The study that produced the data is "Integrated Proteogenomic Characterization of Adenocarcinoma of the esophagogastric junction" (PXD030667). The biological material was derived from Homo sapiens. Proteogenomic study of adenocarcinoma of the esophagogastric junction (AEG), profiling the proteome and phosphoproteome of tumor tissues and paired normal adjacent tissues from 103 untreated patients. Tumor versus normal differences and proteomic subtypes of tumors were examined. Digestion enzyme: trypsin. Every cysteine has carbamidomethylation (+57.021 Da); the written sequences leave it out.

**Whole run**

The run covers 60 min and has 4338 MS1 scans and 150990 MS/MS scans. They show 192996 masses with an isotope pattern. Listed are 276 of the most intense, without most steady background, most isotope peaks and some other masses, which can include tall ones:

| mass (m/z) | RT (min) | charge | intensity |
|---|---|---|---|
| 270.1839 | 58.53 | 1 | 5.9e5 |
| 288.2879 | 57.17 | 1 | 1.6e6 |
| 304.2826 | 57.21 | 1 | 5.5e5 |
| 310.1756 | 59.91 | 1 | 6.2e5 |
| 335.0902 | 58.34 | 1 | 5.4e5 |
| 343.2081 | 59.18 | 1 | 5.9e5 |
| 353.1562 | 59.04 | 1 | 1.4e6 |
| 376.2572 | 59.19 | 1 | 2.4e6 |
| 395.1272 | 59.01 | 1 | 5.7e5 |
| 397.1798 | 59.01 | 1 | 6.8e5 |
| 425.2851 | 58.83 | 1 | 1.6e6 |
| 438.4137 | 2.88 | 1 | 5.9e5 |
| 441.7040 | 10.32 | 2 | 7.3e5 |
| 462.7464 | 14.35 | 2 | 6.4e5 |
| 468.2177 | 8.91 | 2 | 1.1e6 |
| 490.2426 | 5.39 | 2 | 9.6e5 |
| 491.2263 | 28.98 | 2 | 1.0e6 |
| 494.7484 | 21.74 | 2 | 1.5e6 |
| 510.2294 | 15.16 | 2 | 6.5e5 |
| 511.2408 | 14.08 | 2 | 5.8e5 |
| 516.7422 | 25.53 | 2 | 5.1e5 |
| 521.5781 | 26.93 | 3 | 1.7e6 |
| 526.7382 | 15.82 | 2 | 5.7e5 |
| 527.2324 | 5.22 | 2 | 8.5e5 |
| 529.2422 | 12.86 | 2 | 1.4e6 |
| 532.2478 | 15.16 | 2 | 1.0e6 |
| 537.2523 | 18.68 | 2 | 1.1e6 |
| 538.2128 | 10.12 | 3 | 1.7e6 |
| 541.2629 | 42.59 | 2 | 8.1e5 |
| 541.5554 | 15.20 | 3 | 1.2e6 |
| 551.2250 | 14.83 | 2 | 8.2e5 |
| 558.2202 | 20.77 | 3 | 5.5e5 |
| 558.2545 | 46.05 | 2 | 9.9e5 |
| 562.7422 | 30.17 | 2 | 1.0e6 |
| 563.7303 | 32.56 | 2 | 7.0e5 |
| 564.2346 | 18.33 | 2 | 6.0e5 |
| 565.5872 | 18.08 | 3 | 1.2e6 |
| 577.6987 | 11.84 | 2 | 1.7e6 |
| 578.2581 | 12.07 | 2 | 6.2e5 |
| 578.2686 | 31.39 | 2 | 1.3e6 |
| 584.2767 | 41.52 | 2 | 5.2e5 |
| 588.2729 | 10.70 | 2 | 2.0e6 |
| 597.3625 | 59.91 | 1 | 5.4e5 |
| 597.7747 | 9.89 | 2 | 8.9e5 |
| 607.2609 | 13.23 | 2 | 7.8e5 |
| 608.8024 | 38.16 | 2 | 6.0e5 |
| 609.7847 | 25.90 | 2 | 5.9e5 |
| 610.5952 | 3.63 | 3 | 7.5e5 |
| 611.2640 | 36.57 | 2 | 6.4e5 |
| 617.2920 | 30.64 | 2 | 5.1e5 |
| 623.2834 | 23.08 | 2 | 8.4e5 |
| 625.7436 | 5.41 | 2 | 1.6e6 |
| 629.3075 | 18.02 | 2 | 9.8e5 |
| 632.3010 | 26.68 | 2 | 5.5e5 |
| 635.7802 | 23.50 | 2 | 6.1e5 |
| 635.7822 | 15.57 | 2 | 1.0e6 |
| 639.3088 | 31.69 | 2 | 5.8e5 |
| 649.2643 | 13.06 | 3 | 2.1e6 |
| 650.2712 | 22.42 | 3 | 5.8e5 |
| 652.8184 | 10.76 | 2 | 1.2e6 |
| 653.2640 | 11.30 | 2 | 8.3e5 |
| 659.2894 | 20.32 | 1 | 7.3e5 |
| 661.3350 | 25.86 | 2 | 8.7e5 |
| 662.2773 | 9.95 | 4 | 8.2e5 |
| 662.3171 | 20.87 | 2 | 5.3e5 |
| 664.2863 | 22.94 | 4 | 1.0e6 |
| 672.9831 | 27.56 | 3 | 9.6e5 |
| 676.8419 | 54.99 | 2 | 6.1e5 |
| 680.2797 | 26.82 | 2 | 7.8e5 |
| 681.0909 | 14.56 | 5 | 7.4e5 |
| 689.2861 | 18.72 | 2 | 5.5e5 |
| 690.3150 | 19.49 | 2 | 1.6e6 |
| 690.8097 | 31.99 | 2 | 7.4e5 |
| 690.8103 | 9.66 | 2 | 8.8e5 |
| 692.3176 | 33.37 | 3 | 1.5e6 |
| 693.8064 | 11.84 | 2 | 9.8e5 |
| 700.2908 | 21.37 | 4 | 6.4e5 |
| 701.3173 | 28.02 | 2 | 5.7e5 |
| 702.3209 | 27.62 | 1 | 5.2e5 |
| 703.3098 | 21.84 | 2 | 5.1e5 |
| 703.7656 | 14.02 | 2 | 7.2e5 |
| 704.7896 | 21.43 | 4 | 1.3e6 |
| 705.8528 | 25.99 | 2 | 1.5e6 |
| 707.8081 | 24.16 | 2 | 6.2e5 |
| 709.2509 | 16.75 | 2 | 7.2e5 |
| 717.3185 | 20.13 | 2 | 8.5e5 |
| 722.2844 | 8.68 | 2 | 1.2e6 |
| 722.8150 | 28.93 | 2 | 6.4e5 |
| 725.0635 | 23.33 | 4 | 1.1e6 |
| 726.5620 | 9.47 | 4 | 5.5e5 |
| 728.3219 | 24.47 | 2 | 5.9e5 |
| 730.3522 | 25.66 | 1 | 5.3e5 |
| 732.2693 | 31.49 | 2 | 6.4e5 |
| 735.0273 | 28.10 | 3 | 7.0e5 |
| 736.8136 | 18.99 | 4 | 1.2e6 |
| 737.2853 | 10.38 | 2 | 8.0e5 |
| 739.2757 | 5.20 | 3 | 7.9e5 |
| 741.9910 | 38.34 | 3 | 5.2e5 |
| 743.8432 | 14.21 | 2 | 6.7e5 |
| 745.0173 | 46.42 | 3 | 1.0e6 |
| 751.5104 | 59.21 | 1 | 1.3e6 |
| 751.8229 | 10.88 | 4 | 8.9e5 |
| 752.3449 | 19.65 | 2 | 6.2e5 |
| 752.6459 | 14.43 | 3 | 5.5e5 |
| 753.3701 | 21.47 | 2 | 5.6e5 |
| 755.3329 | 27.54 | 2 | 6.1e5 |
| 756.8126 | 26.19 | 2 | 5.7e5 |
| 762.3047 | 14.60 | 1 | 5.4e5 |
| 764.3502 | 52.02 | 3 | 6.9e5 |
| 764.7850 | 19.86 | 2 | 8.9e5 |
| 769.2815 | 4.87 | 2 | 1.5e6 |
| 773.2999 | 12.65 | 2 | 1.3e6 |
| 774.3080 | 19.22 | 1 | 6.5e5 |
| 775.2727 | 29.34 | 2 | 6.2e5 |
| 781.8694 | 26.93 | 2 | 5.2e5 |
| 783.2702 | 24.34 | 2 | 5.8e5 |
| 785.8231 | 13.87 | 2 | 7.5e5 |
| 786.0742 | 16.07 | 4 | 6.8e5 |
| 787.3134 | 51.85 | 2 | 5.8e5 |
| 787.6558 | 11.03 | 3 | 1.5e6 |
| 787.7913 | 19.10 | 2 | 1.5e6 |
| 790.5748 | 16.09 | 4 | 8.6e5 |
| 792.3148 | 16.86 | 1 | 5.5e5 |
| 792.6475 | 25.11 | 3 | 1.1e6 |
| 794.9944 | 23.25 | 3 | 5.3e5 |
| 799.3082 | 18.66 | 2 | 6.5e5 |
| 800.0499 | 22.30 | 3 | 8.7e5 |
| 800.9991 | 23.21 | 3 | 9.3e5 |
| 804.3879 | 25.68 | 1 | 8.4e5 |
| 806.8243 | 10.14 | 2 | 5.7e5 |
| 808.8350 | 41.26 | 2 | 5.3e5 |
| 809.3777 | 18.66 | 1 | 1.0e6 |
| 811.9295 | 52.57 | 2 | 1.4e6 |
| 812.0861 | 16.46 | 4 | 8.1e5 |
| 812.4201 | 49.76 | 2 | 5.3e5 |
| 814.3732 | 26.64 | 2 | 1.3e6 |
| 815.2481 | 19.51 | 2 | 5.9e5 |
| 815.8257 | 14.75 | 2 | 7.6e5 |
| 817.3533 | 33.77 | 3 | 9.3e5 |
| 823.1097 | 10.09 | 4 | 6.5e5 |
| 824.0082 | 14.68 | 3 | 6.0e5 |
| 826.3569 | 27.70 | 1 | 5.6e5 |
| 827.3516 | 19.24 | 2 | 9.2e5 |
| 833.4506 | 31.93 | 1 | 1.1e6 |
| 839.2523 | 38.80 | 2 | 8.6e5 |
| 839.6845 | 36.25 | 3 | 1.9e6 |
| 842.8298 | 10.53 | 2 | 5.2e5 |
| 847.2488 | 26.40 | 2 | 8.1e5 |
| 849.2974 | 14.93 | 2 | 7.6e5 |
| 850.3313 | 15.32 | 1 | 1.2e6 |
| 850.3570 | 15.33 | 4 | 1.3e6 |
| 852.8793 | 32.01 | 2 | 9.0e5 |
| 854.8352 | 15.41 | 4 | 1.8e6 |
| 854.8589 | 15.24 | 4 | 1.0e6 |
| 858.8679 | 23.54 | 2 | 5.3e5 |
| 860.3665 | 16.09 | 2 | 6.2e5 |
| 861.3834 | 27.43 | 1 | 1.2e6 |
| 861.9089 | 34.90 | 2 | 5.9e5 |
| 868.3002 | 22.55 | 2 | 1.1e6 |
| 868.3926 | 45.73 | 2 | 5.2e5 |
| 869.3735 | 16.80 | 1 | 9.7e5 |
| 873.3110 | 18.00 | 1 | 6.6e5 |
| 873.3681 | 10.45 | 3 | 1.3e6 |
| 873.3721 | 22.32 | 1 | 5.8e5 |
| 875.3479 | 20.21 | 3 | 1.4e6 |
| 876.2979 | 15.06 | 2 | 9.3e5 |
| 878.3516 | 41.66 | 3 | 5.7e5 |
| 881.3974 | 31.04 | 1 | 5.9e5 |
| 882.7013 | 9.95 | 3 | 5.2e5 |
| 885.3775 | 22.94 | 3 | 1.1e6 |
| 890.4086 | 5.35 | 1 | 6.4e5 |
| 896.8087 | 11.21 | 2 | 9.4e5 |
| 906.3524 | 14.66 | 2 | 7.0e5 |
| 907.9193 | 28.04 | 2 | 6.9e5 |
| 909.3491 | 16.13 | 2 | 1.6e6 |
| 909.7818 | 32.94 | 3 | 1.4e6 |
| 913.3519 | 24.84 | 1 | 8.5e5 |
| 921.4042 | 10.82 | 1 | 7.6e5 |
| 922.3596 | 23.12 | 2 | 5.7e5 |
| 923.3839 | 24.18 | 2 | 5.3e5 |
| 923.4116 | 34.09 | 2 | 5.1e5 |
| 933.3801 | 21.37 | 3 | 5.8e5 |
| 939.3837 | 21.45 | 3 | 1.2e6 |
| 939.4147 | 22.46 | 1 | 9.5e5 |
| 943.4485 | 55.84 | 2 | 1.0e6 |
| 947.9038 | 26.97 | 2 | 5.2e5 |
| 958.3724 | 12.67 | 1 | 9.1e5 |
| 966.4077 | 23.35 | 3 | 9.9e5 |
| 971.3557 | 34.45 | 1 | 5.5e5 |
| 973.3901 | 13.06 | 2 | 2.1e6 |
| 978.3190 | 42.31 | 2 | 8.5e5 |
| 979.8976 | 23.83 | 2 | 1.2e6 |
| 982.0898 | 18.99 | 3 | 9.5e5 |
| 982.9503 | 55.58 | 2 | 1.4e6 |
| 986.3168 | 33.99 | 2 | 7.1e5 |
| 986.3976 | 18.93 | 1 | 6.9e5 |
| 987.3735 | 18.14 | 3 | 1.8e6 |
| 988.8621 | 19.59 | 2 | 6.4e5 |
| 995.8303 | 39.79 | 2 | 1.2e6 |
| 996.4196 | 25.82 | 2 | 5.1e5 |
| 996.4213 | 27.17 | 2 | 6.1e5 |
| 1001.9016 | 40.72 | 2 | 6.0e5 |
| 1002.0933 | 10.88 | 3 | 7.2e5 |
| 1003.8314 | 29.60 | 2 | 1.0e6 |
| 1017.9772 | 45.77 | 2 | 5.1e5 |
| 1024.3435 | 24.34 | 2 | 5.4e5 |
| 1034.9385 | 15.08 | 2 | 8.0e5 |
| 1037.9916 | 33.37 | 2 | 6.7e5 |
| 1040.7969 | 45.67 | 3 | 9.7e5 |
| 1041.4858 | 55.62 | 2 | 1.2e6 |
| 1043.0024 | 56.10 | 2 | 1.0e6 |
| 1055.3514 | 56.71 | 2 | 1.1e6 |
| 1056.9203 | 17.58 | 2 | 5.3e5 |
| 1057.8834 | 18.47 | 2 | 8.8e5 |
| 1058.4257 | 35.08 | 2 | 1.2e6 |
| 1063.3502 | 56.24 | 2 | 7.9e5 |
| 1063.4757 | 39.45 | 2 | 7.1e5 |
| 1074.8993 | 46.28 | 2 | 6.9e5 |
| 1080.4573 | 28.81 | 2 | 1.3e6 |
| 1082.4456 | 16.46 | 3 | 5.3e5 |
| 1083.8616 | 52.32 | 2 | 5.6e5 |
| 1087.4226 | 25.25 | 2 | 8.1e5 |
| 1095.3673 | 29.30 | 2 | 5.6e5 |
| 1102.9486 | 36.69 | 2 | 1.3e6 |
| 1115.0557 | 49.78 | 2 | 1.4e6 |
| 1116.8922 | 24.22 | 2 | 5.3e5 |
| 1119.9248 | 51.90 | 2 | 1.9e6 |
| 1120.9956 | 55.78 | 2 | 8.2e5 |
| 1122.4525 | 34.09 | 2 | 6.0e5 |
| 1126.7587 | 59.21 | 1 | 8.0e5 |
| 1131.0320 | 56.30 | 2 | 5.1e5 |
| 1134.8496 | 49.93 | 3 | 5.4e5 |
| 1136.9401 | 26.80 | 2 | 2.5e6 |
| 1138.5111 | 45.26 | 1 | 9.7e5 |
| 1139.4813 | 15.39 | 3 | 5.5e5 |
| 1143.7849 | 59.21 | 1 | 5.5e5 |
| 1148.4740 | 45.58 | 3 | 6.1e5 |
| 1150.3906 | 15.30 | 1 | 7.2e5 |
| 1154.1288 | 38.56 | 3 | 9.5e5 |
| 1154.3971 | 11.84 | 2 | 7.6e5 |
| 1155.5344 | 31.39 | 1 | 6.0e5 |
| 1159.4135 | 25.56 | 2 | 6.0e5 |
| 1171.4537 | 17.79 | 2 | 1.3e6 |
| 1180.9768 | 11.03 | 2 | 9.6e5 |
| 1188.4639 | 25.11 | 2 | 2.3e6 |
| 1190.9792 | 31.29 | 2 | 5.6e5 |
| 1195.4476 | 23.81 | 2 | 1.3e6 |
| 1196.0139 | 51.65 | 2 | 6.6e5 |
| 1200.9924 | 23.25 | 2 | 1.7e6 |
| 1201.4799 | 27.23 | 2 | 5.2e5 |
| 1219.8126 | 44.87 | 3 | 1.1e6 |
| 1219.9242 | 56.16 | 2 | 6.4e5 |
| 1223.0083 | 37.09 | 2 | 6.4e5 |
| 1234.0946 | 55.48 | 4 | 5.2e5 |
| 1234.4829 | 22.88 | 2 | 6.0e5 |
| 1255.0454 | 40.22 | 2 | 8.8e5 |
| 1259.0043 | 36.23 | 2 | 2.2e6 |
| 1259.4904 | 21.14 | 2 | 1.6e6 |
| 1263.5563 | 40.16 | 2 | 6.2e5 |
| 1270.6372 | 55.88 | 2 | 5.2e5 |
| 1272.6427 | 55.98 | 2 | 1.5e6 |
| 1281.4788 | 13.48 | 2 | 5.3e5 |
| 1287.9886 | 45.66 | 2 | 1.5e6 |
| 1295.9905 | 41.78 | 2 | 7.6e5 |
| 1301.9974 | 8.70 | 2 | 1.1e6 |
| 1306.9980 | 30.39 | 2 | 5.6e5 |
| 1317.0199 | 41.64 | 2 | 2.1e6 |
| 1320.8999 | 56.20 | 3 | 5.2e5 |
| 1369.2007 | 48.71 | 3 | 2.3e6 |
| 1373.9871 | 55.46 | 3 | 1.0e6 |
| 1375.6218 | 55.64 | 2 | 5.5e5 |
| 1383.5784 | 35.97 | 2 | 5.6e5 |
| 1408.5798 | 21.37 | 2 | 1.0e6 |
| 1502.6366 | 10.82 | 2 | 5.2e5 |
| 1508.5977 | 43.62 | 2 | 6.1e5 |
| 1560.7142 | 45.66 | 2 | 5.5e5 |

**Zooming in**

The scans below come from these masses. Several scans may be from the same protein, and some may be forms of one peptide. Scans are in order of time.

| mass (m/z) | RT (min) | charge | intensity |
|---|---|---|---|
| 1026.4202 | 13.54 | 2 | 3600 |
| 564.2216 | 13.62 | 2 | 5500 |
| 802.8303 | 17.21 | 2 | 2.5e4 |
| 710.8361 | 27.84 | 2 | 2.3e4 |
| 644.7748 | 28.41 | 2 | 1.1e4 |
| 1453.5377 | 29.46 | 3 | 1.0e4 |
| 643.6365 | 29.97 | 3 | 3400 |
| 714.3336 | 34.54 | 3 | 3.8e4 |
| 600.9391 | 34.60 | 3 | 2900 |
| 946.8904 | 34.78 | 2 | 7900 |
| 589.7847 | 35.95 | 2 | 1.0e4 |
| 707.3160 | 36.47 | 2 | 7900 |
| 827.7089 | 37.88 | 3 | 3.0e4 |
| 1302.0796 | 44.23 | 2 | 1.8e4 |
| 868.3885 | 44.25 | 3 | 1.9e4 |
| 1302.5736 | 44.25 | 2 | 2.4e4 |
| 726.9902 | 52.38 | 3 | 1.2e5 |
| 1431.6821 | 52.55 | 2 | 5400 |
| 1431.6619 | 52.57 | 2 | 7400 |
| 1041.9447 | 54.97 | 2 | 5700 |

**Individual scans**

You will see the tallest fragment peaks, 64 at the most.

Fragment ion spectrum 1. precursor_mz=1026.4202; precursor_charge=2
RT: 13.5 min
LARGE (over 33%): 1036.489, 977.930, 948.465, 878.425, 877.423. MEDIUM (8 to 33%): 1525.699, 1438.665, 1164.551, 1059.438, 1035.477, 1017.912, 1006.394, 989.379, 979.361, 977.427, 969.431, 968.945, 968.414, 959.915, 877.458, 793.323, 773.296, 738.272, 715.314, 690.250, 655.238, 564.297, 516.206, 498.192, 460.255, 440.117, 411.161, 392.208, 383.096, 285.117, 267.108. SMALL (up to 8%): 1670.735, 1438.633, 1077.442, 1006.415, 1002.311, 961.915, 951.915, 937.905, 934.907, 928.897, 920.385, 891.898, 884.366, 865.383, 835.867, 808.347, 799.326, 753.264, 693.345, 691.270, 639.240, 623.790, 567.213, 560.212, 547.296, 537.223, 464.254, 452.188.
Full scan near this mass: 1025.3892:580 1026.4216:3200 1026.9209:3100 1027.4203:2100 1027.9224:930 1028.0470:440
Top candidate: S[Phospho]SQGSSSSTQSAPSETASASK, moderate, 80%; alternatively SS[Phospho]QGSSSSTQSAPSETASASK, very low, 15%
Explained peaks, assuming the first:
285.117: b3-H3PO4
383.096: b3
392.208: y4
440.117: b4
516.206: b6-H3PO4
564.297: y6
623.790: y13-H2O^2+
693.345: y7
877.423: y9
878.425: y9 13C
948.465: y10
977.427: precursor-H3PO4^2+
977.930: precursor-H3PO4^2+ 13C
1006.415: b11-H3PO4
1017.912: precursor-NH3^2+
1077.442: b12-H3PO4
1438.665: y15
1525.699: y16

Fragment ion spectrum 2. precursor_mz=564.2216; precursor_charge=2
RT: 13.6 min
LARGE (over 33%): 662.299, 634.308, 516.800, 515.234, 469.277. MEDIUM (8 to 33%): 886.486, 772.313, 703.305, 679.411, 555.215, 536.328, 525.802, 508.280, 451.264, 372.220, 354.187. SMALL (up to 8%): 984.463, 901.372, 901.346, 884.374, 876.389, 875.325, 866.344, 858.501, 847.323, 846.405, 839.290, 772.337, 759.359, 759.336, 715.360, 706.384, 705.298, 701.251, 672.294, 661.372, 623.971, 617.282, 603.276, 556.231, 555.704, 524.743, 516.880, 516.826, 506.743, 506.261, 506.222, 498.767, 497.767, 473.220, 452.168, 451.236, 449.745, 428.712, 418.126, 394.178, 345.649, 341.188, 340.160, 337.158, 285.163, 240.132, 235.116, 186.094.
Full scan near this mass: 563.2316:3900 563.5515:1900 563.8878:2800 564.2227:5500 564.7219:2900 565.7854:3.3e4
Top candidate: KES[Phospho]FESSPH, high, 95%
Explained peaks:
235.116: y2-H2O
240.132: b2-H2O
340.160: y3
515.234: precursor-H3PO4^2+
555.215: precursor-H2O^2+
555.704: precursor-NH3^2+
556.231: y5
603.276: b5-H3PO4
701.251: b5
703.305: y6
772.337: y7-H3PO4
847.323: a7
875.325: b7
901.372: y8-H3PO4

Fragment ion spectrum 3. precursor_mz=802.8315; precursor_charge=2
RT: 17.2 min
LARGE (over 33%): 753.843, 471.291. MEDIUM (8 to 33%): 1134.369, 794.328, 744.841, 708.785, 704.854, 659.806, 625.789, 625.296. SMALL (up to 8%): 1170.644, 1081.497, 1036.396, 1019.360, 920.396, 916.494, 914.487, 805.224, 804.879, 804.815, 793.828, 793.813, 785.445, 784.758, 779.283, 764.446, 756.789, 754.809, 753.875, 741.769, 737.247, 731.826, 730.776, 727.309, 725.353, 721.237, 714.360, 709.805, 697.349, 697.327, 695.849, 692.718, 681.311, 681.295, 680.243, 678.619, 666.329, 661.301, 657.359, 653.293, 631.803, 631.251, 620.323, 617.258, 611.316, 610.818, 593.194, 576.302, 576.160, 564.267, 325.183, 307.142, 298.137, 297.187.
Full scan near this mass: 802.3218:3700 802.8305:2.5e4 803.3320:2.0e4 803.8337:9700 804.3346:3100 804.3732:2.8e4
Top candidate: STS[Phospho]PAS[Phospho]EKADPGAVK, very high, 98%
Explained peaks:
325.183: int. PGAV
471.291: y5
576.302: y12-H3PO4^2+
593.194: b6-H3PO4
625.296: y12^2+
631.251: b13-H3PO4^2+
657.359: y7
659.806: y13-H3PO4^2+
680.243: b13^2+
708.785: y13^2+
753.843: precursor-H3PO4^2+
785.445: y8
793.828: precursor-H2O^2+
794.328: precursor-NH3^2+
914.487: y9
1019.360: b9
1036.396: b10-H3PO4
1081.497: y10
1134.369: b10

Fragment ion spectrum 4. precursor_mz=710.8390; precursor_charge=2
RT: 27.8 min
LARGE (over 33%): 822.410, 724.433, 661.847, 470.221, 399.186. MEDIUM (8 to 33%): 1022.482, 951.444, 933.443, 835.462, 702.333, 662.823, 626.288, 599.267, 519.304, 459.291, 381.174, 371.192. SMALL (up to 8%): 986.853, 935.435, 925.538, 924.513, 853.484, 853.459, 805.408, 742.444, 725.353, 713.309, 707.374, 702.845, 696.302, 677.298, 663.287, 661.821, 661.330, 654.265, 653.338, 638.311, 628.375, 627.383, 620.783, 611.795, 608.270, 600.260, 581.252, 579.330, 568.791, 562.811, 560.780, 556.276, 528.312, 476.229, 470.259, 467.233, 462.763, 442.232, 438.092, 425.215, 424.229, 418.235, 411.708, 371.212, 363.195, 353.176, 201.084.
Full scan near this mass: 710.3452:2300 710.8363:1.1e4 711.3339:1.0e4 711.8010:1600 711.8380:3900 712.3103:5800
Top candidate: [Gln->pyro-Glu]-QSSLAEPVS[Phospho]PSKK, very high, 98%
Explained peaks:
371.192: a4
381.174: b4-H2O
399.186: b4
411.708: y7^2+
459.291: y4
462.763: y9-H3PO4^2+
470.221: b5
476.229: y8^2+
519.304: y10-H3PO4^2+
528.312: y5-H3PO4
581.252: b6-H2O
599.267: b6
626.288: y5
627.383: y6-H3PO4
661.847: precursor-H3PO4^2+
724.433: y7-H3PO4
725.353: y6
822.410: y7
924.513: y9-H3PO4
933.443: y8-H2O
951.444: y8
1022.482: y9

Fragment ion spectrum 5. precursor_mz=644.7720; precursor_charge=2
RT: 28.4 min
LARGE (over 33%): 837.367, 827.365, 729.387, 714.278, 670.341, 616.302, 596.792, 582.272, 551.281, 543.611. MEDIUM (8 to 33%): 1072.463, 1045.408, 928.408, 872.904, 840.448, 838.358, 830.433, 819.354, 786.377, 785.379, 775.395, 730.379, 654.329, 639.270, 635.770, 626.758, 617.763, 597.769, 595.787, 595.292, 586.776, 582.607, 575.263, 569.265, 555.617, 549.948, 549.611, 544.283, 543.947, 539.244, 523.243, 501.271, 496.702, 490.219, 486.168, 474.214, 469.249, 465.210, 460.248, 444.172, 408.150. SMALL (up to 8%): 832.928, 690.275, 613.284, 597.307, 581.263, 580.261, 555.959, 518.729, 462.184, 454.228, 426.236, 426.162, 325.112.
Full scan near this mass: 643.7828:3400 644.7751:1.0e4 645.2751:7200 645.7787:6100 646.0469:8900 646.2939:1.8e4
Top candidate: ESGSTLDLS[Phospho]GSR, moderate, 70%; alternatively ESGSTLDLSGS[Phospho]R, very low, 30%
Explained peaks, assuming the first:
444.172: b5-H2O
462.184: b5
486.168: y4
501.271: y5-H3PO4
575.263: b6
595.787: precursor-H3PO4^2+
616.302: y6-H3PO4
635.770: precursor-H2O^2+
714.278: y6
729.387: y7-H3PO4
827.365: y7
830.433: y8-H3PO4
928.408: y8
1072.463: y10

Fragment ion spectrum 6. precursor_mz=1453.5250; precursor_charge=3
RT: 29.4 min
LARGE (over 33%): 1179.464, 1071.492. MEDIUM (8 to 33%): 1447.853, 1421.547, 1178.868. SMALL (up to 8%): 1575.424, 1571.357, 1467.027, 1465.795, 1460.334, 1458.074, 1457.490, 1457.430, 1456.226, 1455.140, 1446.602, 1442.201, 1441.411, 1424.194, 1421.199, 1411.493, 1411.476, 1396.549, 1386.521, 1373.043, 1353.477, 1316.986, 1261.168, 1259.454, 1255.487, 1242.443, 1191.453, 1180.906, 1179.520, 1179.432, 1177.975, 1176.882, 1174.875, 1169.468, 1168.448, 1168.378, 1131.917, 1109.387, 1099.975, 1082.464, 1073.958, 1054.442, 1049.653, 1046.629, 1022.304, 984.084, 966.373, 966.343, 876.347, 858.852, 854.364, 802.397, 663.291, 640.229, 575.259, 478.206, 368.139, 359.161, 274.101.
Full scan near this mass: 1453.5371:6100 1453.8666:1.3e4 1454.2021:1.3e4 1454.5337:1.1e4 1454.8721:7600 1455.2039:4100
Top candidate: KDDS[Phospho]QSLADDSGKEEEDAECIDDDEEDEEDEEEDSEK, very low, 25%; alternatively KDDSQS[Phospho]LADDSGKEEEDAECIDDDEEDEEDEEEDSEK, very low, 20%; alternatively KDDSQSLADDS[Phospho]GKEEEDAECIDDDEEDEEDEEEDSEK, very low, 10%
Explained peaks, assuming the first:
359.161: b3
478.206: y4
858.852: b16-H3PO4^2+
1109.387: y9
1242.443: b11
1259.454: b22^2+
1316.986: b23^2+
1353.477: y11
1447.853: precursor-NH3^3+
1457.490: y24-H2O^2+

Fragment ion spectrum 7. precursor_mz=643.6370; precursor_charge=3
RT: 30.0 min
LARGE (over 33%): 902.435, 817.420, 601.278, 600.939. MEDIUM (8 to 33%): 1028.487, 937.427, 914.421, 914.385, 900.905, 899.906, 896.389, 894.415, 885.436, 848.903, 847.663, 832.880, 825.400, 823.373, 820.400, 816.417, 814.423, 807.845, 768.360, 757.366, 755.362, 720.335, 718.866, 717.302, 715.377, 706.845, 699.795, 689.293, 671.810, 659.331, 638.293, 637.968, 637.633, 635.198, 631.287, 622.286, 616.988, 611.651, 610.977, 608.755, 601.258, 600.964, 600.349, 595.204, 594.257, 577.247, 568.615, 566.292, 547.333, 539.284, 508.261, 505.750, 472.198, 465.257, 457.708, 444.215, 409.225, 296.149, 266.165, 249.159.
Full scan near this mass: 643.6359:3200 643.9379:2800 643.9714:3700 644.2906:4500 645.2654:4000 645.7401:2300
Top candidate: KHETTASFLTDS[Phospho]LDKR, high, 95%
Explained peaks:
266.165: b2
457.708: y7^2+
465.257: y8-H3PO4^2+
508.261: b9^2+
600.349: y5-H3PO4
600.939: y15^3+
601.278: y15^3+ 13C
610.977: precursor-H3PO4^3+
622.286: y10-H2O^2+
631.287: y10^2+
637.633: precursor-H2O^3+
637.968: precursor-NH3^3+
699.795: b12^2+
715.377: y6-H3PO4
718.866: y13-H3PO4^2+
755.362: b7
816.417: y7-H3PO4
823.373: y14-H2O^2+
896.389: y7-H2O
900.905: y15^2+
902.435: b8
914.385: y7

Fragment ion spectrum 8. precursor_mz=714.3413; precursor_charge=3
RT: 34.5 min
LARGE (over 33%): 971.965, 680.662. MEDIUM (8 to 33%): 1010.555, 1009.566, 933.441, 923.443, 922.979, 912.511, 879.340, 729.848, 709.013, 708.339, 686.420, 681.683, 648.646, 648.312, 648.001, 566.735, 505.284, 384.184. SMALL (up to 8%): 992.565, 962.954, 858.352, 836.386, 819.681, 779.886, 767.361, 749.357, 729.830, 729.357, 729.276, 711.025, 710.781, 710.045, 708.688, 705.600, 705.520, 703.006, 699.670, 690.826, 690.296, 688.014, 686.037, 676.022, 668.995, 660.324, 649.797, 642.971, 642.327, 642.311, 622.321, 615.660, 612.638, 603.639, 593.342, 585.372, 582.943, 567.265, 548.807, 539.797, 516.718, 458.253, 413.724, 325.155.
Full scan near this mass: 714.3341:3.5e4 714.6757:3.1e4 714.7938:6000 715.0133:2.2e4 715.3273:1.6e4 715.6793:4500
Top candidate: TPPSTTVGSHS[Phospho]PPETPVLTR, low, 55%; alternatively TPPSTT[Phospho]VGSHSPPETPVLTR, very low, 15%; alternatively TPPSTTVGS[Phospho]HSPPETPVLTR, very low, 10%; alternatively TPPST[Phospho]TVGSHSPPETPVLTR, very low, 5%
Explained peaks, assuming the first:
505.284: y9^2+
539.797: y10-H3PO4^2+
566.735: b11^2+
585.372: y5
648.312: y11-H2O^2+
680.662: y19^3+
681.683: precursor-H3PO4^3+
686.420: y6
708.339: precursor-H2O^3+
729.848: b15-H3PO4^2+
912.511: y8
922.979: y18-H3PO4^2+
923.443: y17^2+
933.441: b18^2+
962.954: y18-H2O^2+
971.965: y18^2+
1009.566: y9

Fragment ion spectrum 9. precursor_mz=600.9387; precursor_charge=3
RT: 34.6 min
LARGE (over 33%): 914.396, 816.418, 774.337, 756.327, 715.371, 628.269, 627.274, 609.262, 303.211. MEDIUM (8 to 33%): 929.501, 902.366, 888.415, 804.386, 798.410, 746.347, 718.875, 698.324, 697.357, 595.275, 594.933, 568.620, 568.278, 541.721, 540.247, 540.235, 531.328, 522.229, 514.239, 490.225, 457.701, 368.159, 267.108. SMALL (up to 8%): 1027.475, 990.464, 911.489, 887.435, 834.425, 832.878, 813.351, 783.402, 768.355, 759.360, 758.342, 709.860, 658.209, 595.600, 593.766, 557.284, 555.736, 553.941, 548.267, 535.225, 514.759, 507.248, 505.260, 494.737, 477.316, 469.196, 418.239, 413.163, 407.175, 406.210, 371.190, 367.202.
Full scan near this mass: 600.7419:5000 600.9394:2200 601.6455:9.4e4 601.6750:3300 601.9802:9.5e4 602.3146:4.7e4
Against scan 7, this peptide measures about 128.09 Da lighter. The peaks in common include that scan's y7 and y7^2+. Moved by the same mass: scan 7's b7 to 627.274 (b6 here), b8 to 774.337 (b7 here).
Top candidate: HETTASFLTDS[Phospho]LDKR, very high, 99%
Explained peaks:
267.108: b2
303.211: y2
368.159: b3
407.175: y6^2+
418.239: y3
457.701: y7^2+
469.196: b4
494.737: b9^2+
514.239: y8^2+
522.229: b5-H2O
531.328: y4
540.235: b5
568.278: precursor-H3PO4^3+
594.933: precursor-H2O^3+
595.275: precursor-NH3^3+
609.262: b6-H2O
627.274: b6
698.324: y5
715.371: y6-H3PO4
718.875: y13-H3PO4^2+
746.347: a7
756.327: b7-H2O
759.360: y13-NH3^2+
774.337: b7
783.402: y14-H3PO4^2+
813.351: y6
816.418: y7-H3PO4
887.435: b8
914.396: y7
929.501: y8-H3PO4
1027.475: y8

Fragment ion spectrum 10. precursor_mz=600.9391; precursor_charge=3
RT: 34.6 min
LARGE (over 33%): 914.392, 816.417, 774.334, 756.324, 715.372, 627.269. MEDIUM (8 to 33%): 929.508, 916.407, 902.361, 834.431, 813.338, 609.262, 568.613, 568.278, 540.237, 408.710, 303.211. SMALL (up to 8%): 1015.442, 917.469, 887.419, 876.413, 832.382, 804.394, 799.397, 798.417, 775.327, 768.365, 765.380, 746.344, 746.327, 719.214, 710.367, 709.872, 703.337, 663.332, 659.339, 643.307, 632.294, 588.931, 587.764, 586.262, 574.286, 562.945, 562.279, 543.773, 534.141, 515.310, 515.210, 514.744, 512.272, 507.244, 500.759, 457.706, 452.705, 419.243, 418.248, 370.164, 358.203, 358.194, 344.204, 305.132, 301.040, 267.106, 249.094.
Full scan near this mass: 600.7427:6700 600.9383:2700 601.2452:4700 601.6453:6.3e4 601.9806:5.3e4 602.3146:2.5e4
The same precursor as scan 9 and at about the same time. Shared peaks include that scan's b5, b6, b7, b8, y2, y6, y7 and y7^2+.
Top candidate: HETTASFLTDS[Phospho]LDKR, very high, 99%
Explained peaks:
249.094: b2-H2O
267.106: b2
303.211: y2
305.132: b6-H2O^2+
358.194: y6-H3PO4^2+
408.710: y7-H3PO4^2+
457.706: y7^2+
540.237: b5
568.278: precursor-H3PO4^3+
568.613: precursor-H3PO4^3+ 13C
587.764: y9^2+
609.262: b6-H2O
627.269: b6
643.307: b12-H3PO4^2+
715.372: y6-H3PO4
746.344: a7
756.324: b7-H2O
774.334: b7
813.338: y6
816.417: y7-H3PO4
832.382: y14^2+
887.419: b8
914.392: y7
929.508: y8-H3PO4

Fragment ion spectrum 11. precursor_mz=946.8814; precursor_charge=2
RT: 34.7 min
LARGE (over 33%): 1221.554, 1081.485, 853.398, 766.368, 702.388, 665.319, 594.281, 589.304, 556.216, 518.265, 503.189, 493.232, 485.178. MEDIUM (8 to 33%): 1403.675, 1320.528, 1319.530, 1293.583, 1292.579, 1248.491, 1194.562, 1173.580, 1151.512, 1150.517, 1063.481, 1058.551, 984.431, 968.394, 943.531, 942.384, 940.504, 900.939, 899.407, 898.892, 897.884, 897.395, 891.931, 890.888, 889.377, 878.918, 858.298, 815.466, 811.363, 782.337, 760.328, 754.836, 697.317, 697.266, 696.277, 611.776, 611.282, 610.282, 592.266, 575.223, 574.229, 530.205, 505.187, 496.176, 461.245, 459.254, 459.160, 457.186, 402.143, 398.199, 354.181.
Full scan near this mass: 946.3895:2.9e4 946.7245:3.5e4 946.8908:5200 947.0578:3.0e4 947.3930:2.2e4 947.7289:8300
Top candidate: [Acetyl]-MNNTAAS[Phospho]PMSTATSSSGR, very high, 99%
Explained peaks:
402.143: b3
485.178: b4-H2O
493.232: y5
503.189: b4
556.216: b5-H2O
574.229: b5
594.281: y6
611.282: y13-H3PO4^2+
665.319: y7
697.317: y15-H3PO4^2+
766.368: y8
811.363: y17-H3PO4^2+
853.398: y9
897.884: precursor-H3PO4^2+
942.384: b9-H3PO4
984.431: y10
1063.481: y11-H2O
1081.485: y11
1150.517: y12-H3PO4
1151.512: y12-H3PO4 13C
1221.554: y13-H3PO4
1248.491: y12
1292.579: y14-H3PO4
1293.583: y14-H3PO4 13C
1319.530: y13
1320.528: y13 13C

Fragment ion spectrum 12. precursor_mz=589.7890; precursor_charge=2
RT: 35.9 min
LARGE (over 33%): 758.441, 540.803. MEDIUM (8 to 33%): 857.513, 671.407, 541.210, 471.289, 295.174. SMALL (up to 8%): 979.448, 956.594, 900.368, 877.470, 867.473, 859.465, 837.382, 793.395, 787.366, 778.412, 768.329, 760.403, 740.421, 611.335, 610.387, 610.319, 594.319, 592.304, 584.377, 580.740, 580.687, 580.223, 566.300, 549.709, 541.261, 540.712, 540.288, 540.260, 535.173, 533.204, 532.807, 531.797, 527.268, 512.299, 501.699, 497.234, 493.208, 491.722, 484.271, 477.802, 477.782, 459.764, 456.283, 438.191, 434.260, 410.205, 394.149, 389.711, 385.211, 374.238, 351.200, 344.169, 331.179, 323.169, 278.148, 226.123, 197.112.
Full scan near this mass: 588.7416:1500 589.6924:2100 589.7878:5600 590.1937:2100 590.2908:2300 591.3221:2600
Top candidate: GS[Phospho]PVSSLPAVGK, very high, 99%
Explained peaks:
323.169: b4-H3PO4
374.238: y4
410.205: b5-H3PO4
471.289: y5
477.782: y10^2+
484.271: int. PVSSL
497.234: b6-H3PO4
512.299: y11-H3PO4^2+
540.803: precursor-H3PO4^2+
584.377: y6
610.319: b7-H3PO4
671.407: y7
740.421: y8-H2O
758.441: y8
778.412: b9-H3PO4
857.513: y9
877.470: b10-H3PO4

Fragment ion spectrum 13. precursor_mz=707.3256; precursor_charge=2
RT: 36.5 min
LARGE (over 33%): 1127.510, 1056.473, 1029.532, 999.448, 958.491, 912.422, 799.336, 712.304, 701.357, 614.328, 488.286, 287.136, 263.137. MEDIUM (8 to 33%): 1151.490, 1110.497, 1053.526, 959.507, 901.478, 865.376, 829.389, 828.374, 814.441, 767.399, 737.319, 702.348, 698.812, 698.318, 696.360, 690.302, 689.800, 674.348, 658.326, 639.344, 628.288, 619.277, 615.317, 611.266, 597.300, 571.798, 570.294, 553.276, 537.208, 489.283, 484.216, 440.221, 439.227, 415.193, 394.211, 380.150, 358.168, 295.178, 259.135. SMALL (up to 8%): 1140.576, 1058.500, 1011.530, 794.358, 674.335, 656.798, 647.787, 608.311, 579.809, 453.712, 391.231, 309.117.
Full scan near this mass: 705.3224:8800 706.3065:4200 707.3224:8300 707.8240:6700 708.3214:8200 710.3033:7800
Top candidate: TGQAGSLSGS[Phospho]PKPF, very high, 99%
Explained peaks:
259.135: a3
263.137: y2
287.136: b3
358.168: b4
391.231: y3
415.193: b5
484.216: b6-H2O
488.286: y4
597.300: b7-H2O
614.328: y6-H3PO4
615.317: b7
619.277: y12-H2O^2+
628.288: y12^2+
647.787: y13-H2O^2+
656.798: y13^2+
658.326: precursor-H3PO4^2+
674.348: a8
698.318: precursor-H2O^2+
698.812: precursor-NH3^2+
701.357: y7-H3PO4
702.348: b8
712.304: y6
799.336: y7
814.441: y8-H3PO4
828.374: b10-H3PO4
901.478: y9-H3PO4
912.422: y8
958.491: y10-H3PO4
999.448: y9
1029.532: y11-H3PO4
1053.526: b12-H3PO4
1056.473: y10
1110.497: y11-NH3
1127.510: y11
1151.490: b12

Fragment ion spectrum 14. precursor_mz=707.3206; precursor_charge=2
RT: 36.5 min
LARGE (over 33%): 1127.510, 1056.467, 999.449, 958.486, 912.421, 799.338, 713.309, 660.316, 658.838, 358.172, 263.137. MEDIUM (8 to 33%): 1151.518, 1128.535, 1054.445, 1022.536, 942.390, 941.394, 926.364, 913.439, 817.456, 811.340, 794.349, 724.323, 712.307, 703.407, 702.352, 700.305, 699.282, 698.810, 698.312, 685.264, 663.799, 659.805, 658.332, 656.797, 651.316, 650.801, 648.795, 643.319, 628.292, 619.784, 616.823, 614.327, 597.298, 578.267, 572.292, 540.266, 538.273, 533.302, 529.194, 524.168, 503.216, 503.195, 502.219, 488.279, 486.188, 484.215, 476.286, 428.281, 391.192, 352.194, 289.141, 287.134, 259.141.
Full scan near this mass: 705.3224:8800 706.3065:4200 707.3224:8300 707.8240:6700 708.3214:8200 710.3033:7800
The same precursor as scan 13 and at about the same time. Shared peaks include that scan's y6, y7, y8, y9, y10, y11, y12^2+ and y13^2+.
Top candidate: TGQAGSLSGS[Phospho]PKPF, very high, 99%
Explained peaks:
259.141: a3
263.137: y2
287.134: b3
358.172: b4
484.215: b6-H2O
488.279: y4
502.219: b6
597.298: b7-H2O
614.327: y6-H3PO4
619.784: y12-NH3^2+
628.292: y12^2+
656.797: y13^2+
658.332: precursor-H3PO4^2+
658.838: precursor-H3PO4^2+ 13C
698.312: precursor-H2O^2+
698.810: precursor-NH3^2+
702.352: b8
712.307: y6
799.338: y7
912.421: y8
926.364: b10
958.486: y10-H3PO4
999.449: y9
1056.467: y10
1127.510: y11
1151.518: b12

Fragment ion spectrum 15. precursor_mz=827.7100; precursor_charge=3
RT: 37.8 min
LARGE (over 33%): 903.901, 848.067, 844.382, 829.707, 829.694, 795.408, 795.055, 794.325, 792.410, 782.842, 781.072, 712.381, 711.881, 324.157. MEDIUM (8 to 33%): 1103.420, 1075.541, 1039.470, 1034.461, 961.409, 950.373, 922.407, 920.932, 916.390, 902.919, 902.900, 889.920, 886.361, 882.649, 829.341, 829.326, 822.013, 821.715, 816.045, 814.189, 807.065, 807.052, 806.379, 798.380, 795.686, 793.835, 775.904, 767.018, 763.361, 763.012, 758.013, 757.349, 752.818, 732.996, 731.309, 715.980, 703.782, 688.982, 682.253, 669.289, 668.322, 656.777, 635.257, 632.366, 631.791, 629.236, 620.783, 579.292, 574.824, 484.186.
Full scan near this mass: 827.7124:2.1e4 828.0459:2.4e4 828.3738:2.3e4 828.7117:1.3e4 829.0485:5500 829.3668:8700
Top candidate: LSSESHHGGS[Phospho]PIHWVLPAGM[Oxidation]SAK, low, 40%; alternatively LS[Phospho]SESHHGGSPIHWVLPAGM[Oxidation]SAK, very low, 5%; alternatively LSS[Phospho]ESHHGGSPIHWVLPAGM[Oxidation]SAK, very low, 5%; alternatively LSSES[Phospho]HHGGSPIHWVLPAGM[Oxidation]SAK, very low, 5%
Explained peaks, assuming the first:
635.257: b12^2+
703.782: b13^2+
711.881: y13^2+
712.381: y13^2+ 13C
795.055: precursor-H3PO4^3+
806.379: precursor-CH4SO^3+
821.715: precursor-H2O^3+
902.919: b16^2+
920.932: y17^2+
961.409: b10-H3PO4
1075.541: y10

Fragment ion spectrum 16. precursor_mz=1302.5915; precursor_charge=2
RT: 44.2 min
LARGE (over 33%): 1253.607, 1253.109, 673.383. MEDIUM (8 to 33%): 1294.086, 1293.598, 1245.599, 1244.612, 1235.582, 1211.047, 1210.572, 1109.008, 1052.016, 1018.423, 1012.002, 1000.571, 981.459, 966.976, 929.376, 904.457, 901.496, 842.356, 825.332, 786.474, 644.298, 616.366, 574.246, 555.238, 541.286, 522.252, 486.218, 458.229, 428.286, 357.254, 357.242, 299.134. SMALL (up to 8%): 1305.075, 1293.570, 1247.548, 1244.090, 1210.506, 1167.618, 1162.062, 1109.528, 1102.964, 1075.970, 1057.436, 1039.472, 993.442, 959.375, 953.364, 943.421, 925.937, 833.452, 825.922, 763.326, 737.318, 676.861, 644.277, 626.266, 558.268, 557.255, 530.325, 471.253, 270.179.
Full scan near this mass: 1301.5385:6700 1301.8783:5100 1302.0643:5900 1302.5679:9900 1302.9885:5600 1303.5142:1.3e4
Top candidate: SPSDVSASES[Phospho]PQHDVVDLGSTAPLK via the M+1 peak, moderate, 65%; alternatively SPSDVSAS[Phospho]ESPQHDVVDLGSTAPLK via the M+1 peak, very low, 15%; alternatively S[Phospho]PSDVSASESPQHDVVDLGSTAPLK via the M+1 peak, very low, 10%
Explained peaks, assuming the first:
357.254: y3
428.286: y4
486.218: b5
555.238: b6-H2O
557.255: int. PSDVSA
616.366: y6
644.298: b7
673.383: y7
786.474: y8
842.356: b9-H2O
901.496: y9
929.376: b10-H3PO4
966.976: y19-H3PO4^2+
1000.571: y10
1039.472: b21-H3PO4^2+
1109.008: y21^2+
1253.109: precursor-H3PO4^2+
1253.607: precursor-H3PO4^2+ 13C
1293.598: precursor-NH3^2+

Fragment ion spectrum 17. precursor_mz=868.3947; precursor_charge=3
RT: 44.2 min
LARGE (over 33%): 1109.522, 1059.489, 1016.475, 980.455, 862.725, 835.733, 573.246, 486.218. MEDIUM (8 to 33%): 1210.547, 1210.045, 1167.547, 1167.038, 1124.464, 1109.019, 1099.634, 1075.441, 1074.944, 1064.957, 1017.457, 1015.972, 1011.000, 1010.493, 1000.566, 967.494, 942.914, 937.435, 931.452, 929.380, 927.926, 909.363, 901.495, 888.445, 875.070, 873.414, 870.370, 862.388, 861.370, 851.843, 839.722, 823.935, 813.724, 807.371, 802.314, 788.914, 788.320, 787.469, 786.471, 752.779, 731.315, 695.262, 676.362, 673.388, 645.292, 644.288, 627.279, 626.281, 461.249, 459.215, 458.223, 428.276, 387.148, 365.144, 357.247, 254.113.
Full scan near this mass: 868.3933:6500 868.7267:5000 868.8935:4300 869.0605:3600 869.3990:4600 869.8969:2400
Top candidate: SPSDVSASES[Phospho]PQHDVVDLGSTAPLK, high, 90%
Explained peaks:
254.113: b3-H2O
357.247: y3
387.148: b4
458.223: a5
486.218: b5
573.246: b6
626.281: b7-H2O
644.288: b7
673.388: y7
676.362: y13^2+
695.262: b13^2+
731.315: b8
752.779: b14^2+
786.471: y8
788.914: y15^2+
802.314: b15^2+
835.733: precursor-H3PO4^3+
851.843: b16^2+
862.388: precursor-H2O^3+
862.725: precursor-NH3^3+
901.495: y9
909.363: b17^2+
927.926: y17-H2O^2+
929.380: b10-H3PO4
931.452: y18-H3PO4^2+
980.455: y18^2+
1000.566: y10
1010.493: y20-H3PO4^2+
1011.000: y20-H3PO4^2+ 13C
1015.972: y19^2+
1059.489: y20^2+
1099.634: y11
1109.019: y21^2+
1109.522: y21^2+ 13C
1210.045: y23^2+
1210.547: y23^2+ 13C

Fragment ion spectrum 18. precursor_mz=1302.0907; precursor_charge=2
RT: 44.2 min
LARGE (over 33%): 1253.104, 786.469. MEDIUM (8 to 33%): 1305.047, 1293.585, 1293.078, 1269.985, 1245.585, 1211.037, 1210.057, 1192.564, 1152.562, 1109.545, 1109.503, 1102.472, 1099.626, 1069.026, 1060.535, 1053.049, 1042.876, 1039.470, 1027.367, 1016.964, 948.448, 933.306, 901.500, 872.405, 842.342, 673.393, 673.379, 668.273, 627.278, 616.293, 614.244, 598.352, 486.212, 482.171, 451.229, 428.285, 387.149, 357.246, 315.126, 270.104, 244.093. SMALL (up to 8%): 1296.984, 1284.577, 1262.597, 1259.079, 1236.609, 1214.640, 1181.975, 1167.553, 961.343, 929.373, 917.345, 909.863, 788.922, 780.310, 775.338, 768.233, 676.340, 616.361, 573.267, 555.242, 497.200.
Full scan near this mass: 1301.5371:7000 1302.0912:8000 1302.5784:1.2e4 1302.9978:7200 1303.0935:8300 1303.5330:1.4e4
Same neutral mass as scan 17, at another charge and at about the same time. Recurring here: that scan's b5, y3, y7, y8, y9, y11, y15^2+ and y23^2+.
Top candidate: SPSDVSASES[Phospho]PQHDVVDLGSTAPLK, moderate, 80%; alternatively SPSDVS[Phospho]ASESPQHDVVDLGSTAPLK, very low, 10%; alternatively SPSDVSAS[Phospho]ESPQHDVVDLGSTAPLK, very low, 5%
Explained peaks, assuming the first:
357.246: y3
387.149: b4
428.285: y4
451.229: int. HDVV
486.212: b5
555.242: b6-H2O
598.352: y6-H2O
616.361: y6
673.393: y7
676.340: int. PQHDVV
786.469: y8
788.922: y15^2+
842.342: b9-H2O
872.405: y16^2+
901.500: y9
929.373: b10-H3PO4
1027.367: b10
1039.470: b21-H3PO4^2+
1099.626: y11
1210.057: y23^2+
1214.640: y12
1253.104: precursor-H3PO4^2+
1293.078: precursor-H2O^2+
1293.585: precursor-NH3^2+

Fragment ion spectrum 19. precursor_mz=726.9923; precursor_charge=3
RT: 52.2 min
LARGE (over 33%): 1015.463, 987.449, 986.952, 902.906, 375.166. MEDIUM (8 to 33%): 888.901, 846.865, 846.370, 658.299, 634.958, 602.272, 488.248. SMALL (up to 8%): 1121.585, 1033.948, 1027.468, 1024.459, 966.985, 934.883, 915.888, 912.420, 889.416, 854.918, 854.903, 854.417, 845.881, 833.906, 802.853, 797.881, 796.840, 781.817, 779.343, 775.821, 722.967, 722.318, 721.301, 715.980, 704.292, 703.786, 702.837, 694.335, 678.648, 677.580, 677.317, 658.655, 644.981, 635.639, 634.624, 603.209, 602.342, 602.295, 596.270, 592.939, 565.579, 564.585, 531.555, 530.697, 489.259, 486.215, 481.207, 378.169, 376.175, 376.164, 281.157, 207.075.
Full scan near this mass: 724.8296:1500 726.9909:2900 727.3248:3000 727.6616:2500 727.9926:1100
Top candidate: LSSESHHGGS[Phospho]PIHWVLPAGM, moderate, 65%; alternatively LS[Phospho]SESHHGGSPIHWVLPAGM, very low, 10%; alternatively LSSES[Phospho]HHGGSPIHWVLPAGM, very low, 10%; alternatively LSS[Phospho]ESHHGGSPIHWVLPAGM, very low, 5%
Explained peaks, assuming the first:
207.075: y2
375.166: y4
481.207: b10-H3PO4^2+
486.215: b5-H2O
488.248: y5
694.335: precursor-H3PO4^3+
703.786: b13^2+
796.840: b14^2+
846.370: b15^2+
846.865: b15^2+ 13C
902.906: b16^2+
986.952: b18^2+
987.449: b18^2+ 13C
1015.463: b19^2+
1024.459: y19-H2O^2+

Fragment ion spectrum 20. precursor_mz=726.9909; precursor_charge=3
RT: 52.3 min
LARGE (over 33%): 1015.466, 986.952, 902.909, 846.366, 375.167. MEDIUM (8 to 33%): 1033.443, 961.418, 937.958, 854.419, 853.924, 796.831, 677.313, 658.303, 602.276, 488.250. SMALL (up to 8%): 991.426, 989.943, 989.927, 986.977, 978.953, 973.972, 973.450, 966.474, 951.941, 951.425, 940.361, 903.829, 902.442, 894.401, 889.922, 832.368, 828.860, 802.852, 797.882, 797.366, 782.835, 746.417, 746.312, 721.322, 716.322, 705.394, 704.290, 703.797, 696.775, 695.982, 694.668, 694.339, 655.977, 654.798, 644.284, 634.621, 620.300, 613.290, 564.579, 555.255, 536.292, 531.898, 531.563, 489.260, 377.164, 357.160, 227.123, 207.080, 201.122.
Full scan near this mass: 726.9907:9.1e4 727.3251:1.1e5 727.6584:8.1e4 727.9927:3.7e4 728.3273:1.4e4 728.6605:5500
Top candidate: LSSESHHGGS[Phospho]PIHWVLPAGM, high, 85%; alternatively LSSES[Phospho]HHGGSPIHWVLPAGM, very low, 5%
Explained peaks, assuming the first:
201.122: b2
207.080: y2
357.160: y4-H2O
375.167: y4
488.250: y5
536.292: int. IHWV
654.798: b13-H3PO4^2+
694.339: precursor-H3PO4^3+
694.668: precursor-H3PO4^3+ 13C
703.797: b13^2+
721.322: precursor-NH3^3+
796.831: b14^2+
797.366: b15-H3PO4^2+
846.366: b15^2+
853.924: b16-H3PO4^2+
854.419: b16-H3PO4^2+ 13C
902.442: b17-H3PO4^2+
902.909: b16^2+
937.958: b18-H3PO4^2+
951.425: b17^2+
961.418: b10-H3PO4
966.474: b19-H3PO4^2+
986.952: b18^2+
989.943: y18^2+
1015.466: b19^2+
1033.443: y19^2+

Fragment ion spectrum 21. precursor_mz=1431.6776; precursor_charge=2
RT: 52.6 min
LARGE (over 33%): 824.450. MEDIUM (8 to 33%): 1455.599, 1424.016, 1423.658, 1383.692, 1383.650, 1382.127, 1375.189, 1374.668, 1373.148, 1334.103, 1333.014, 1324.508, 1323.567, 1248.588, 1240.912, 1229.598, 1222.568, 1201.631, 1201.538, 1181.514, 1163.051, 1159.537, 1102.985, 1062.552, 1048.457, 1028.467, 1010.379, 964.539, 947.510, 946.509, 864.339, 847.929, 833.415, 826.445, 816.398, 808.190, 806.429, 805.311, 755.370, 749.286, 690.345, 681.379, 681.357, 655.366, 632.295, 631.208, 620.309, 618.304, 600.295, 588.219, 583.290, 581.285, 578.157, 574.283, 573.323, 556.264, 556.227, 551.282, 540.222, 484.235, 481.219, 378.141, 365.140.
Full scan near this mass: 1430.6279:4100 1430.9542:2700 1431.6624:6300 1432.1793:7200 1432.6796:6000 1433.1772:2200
Top candidate: KADTTTPTPTAILAPGS[Phospho]PAS[Phospho]PPGSLEPK, low, 50%; alternatively KADTTTPTPT[Phospho]AILAPGSPAS[Phospho]PPGSLEPK, very low, 5%
Explained peaks, assuming the first:
484.235: int. PGSLE
573.323: y5
600.295: b6-H2O
618.304: b6
824.450: y8
1159.537: y11

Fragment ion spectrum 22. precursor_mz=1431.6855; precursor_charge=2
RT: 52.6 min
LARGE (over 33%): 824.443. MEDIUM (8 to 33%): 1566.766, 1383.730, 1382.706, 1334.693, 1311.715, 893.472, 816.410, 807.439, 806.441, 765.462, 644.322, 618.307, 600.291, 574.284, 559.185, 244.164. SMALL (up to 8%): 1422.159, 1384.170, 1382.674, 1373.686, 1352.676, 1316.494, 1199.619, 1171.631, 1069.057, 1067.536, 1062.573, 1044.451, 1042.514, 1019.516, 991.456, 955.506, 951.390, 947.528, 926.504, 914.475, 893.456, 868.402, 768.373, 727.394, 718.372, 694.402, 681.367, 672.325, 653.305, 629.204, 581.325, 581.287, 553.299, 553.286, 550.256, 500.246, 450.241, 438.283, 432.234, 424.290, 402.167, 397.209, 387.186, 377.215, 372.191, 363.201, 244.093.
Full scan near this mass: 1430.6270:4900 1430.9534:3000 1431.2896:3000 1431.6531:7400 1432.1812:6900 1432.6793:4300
Top candidate: KADTTTPTPTAILAPGS[Phospho]PAS[Phospho]PPGSLEPK, high, 90%
Explained peaks:
244.164: y2
387.186: int. GSLE
397.209: int. TPTP
581.287: int. PPGSLE
581.325: int. PTPTAI
600.291: b6-H2O
618.307: b6
727.394: y7
806.441: y8-H2O
807.439: y8-NH3
816.410: b8
824.443: y8
893.472: y9-H3PO4
991.456: y9
1019.516: b21-H3PO4^2+
1067.536: b11-H2O
1311.715: b13
1382.706: precursor-H3PO4^2+
1566.766: y16-H3PO4

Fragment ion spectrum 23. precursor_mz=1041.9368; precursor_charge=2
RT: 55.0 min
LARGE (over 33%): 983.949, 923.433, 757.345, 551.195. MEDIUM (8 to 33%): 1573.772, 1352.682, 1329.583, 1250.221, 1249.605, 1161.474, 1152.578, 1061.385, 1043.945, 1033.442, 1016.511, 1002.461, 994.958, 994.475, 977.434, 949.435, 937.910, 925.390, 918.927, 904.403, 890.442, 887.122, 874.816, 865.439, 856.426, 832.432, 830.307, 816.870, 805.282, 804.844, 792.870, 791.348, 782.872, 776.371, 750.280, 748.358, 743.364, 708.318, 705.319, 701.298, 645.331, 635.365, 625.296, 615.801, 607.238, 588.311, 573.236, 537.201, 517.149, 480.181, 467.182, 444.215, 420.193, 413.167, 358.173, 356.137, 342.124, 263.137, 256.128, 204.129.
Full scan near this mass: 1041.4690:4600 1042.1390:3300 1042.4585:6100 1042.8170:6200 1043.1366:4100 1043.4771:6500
Top candidate: APEDSS[Phospho]PAPEVFMNQLDR, moderate, 80%; alternatively APEDS[Phospho]SPAPEVFMNQLDR, very low, 5%
Explained peaks, assuming the first:
413.167: b4
615.801: y10-H2O^2+
645.331: y5
743.364: y13-H3PO4^2+
776.371: y6
923.433: y7
1033.442: precursor-NH3^2+
1061.385: b10

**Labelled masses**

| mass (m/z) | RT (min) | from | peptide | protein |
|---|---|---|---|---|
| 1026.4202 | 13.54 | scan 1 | S[Phospho]SQGSSSSTQSAPSETASASK (site uncertain) | ZMYND8 |
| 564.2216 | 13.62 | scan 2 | KES[Phospho]FESSPH | KCNK5 |
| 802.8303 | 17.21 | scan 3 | STS[Phospho]PAS[Phospho]EKADPGAVK | ZMYND8 |
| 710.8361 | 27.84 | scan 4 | [Gln->pyro-Glu]-QSSLAEPVS[Phospho]PSKK | AKAP10 |
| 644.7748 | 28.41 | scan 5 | ESGSTLDLS[Phospho]GSR (site uncertain) | ZMYND8 |
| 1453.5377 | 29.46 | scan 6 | KDDS[Phospho]QSLADDSGKEEEDAECIDDDEEDEEDEEEDSEK (only a guess) | ARID1B, if the peptide is right |
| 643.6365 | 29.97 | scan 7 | KHETTASFLTDS[Phospho]LDKR | AKAP10 |
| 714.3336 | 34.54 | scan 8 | TPPSTTVGSHS[Phospho]PPETPVLTR (site uncertain) | ZMYND8 |
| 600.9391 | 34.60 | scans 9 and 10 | HETTASFLTDS[Phospho]LDKR | AKAP10 |
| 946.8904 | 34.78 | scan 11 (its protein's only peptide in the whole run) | [Acetyl]-MNNTAAS[Phospho]PMSTATSSSGR | SUPT3H (rests on one peptide) |
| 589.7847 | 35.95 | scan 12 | GS[Phospho]PVSSLPAVGK | ARID1B |
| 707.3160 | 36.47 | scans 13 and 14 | TGQAGSLSGS[Phospho]PKPF | ZMYND8 |
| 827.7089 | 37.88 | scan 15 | LSSESHHGGS[Phospho]PIHWVLPAGM[Oxidation]SAK (only a guess) | YTHDC1, if the peptide is right |
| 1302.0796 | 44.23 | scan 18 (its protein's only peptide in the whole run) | SPSDVSASES[Phospho]PQHDVVDLGSTAPLK (site uncertain) | TMEM102 (rests on one peptide) |
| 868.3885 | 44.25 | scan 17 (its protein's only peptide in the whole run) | SPSDVSASES[Phospho]PQHDVVDLGSTAPLK | TMEM102 (rests on one peptide) |
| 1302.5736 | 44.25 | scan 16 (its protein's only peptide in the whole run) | SPSDVSASES[Phospho]PQHDVVDLGSTAPLK via the M+1 peak (site uncertain) | TMEM102 (rests on one peptide) |
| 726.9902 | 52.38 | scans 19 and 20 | LSSESHHGGS[Phospho]PIHWVLPAGM (site uncertain) | YTHDC1 |
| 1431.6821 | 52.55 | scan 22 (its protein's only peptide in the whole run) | KADTTTPTPTAILAPGS[Phospho]PAS[Phospho]PPGSLEPK | BRD2 (rests on one peptide) |
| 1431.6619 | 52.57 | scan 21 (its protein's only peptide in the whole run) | KADTTTPTPTAILAPGS[Phospho]PAS[Phospho]PPGSLEPK (uncertain) | BRD2, if the peptide is right (rests on one peptide) |
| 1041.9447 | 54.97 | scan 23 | APEDSS[Phospho]PAPEVFMNQLDR (site uncertain) | KCNK5 |

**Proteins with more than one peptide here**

- Scans 1, 3, 5, 8, 13 and 14: 5 peptides of MYND-type zinc finger-containing chromatin reader ZMYND8 (ZMYND8, Q9ULU4). These scans cover residues 481-494, 650-664, 746-765, 1085-1105 and 1116-1127 of its 1186 residues.
- Scans 2 and 23: 2 peptides of Potassium channel subfamily K member 5 (KCNK5, O95279). These scans cover residues 264-272 and 380-397 of its 499 residues.
- Scans 4, 7, 9 and 10: 3 peptides of A-kinase anchor protein 10, mitochondrial (AKAP10, O43572). These scans cover residues 179-206 of its 662 residues.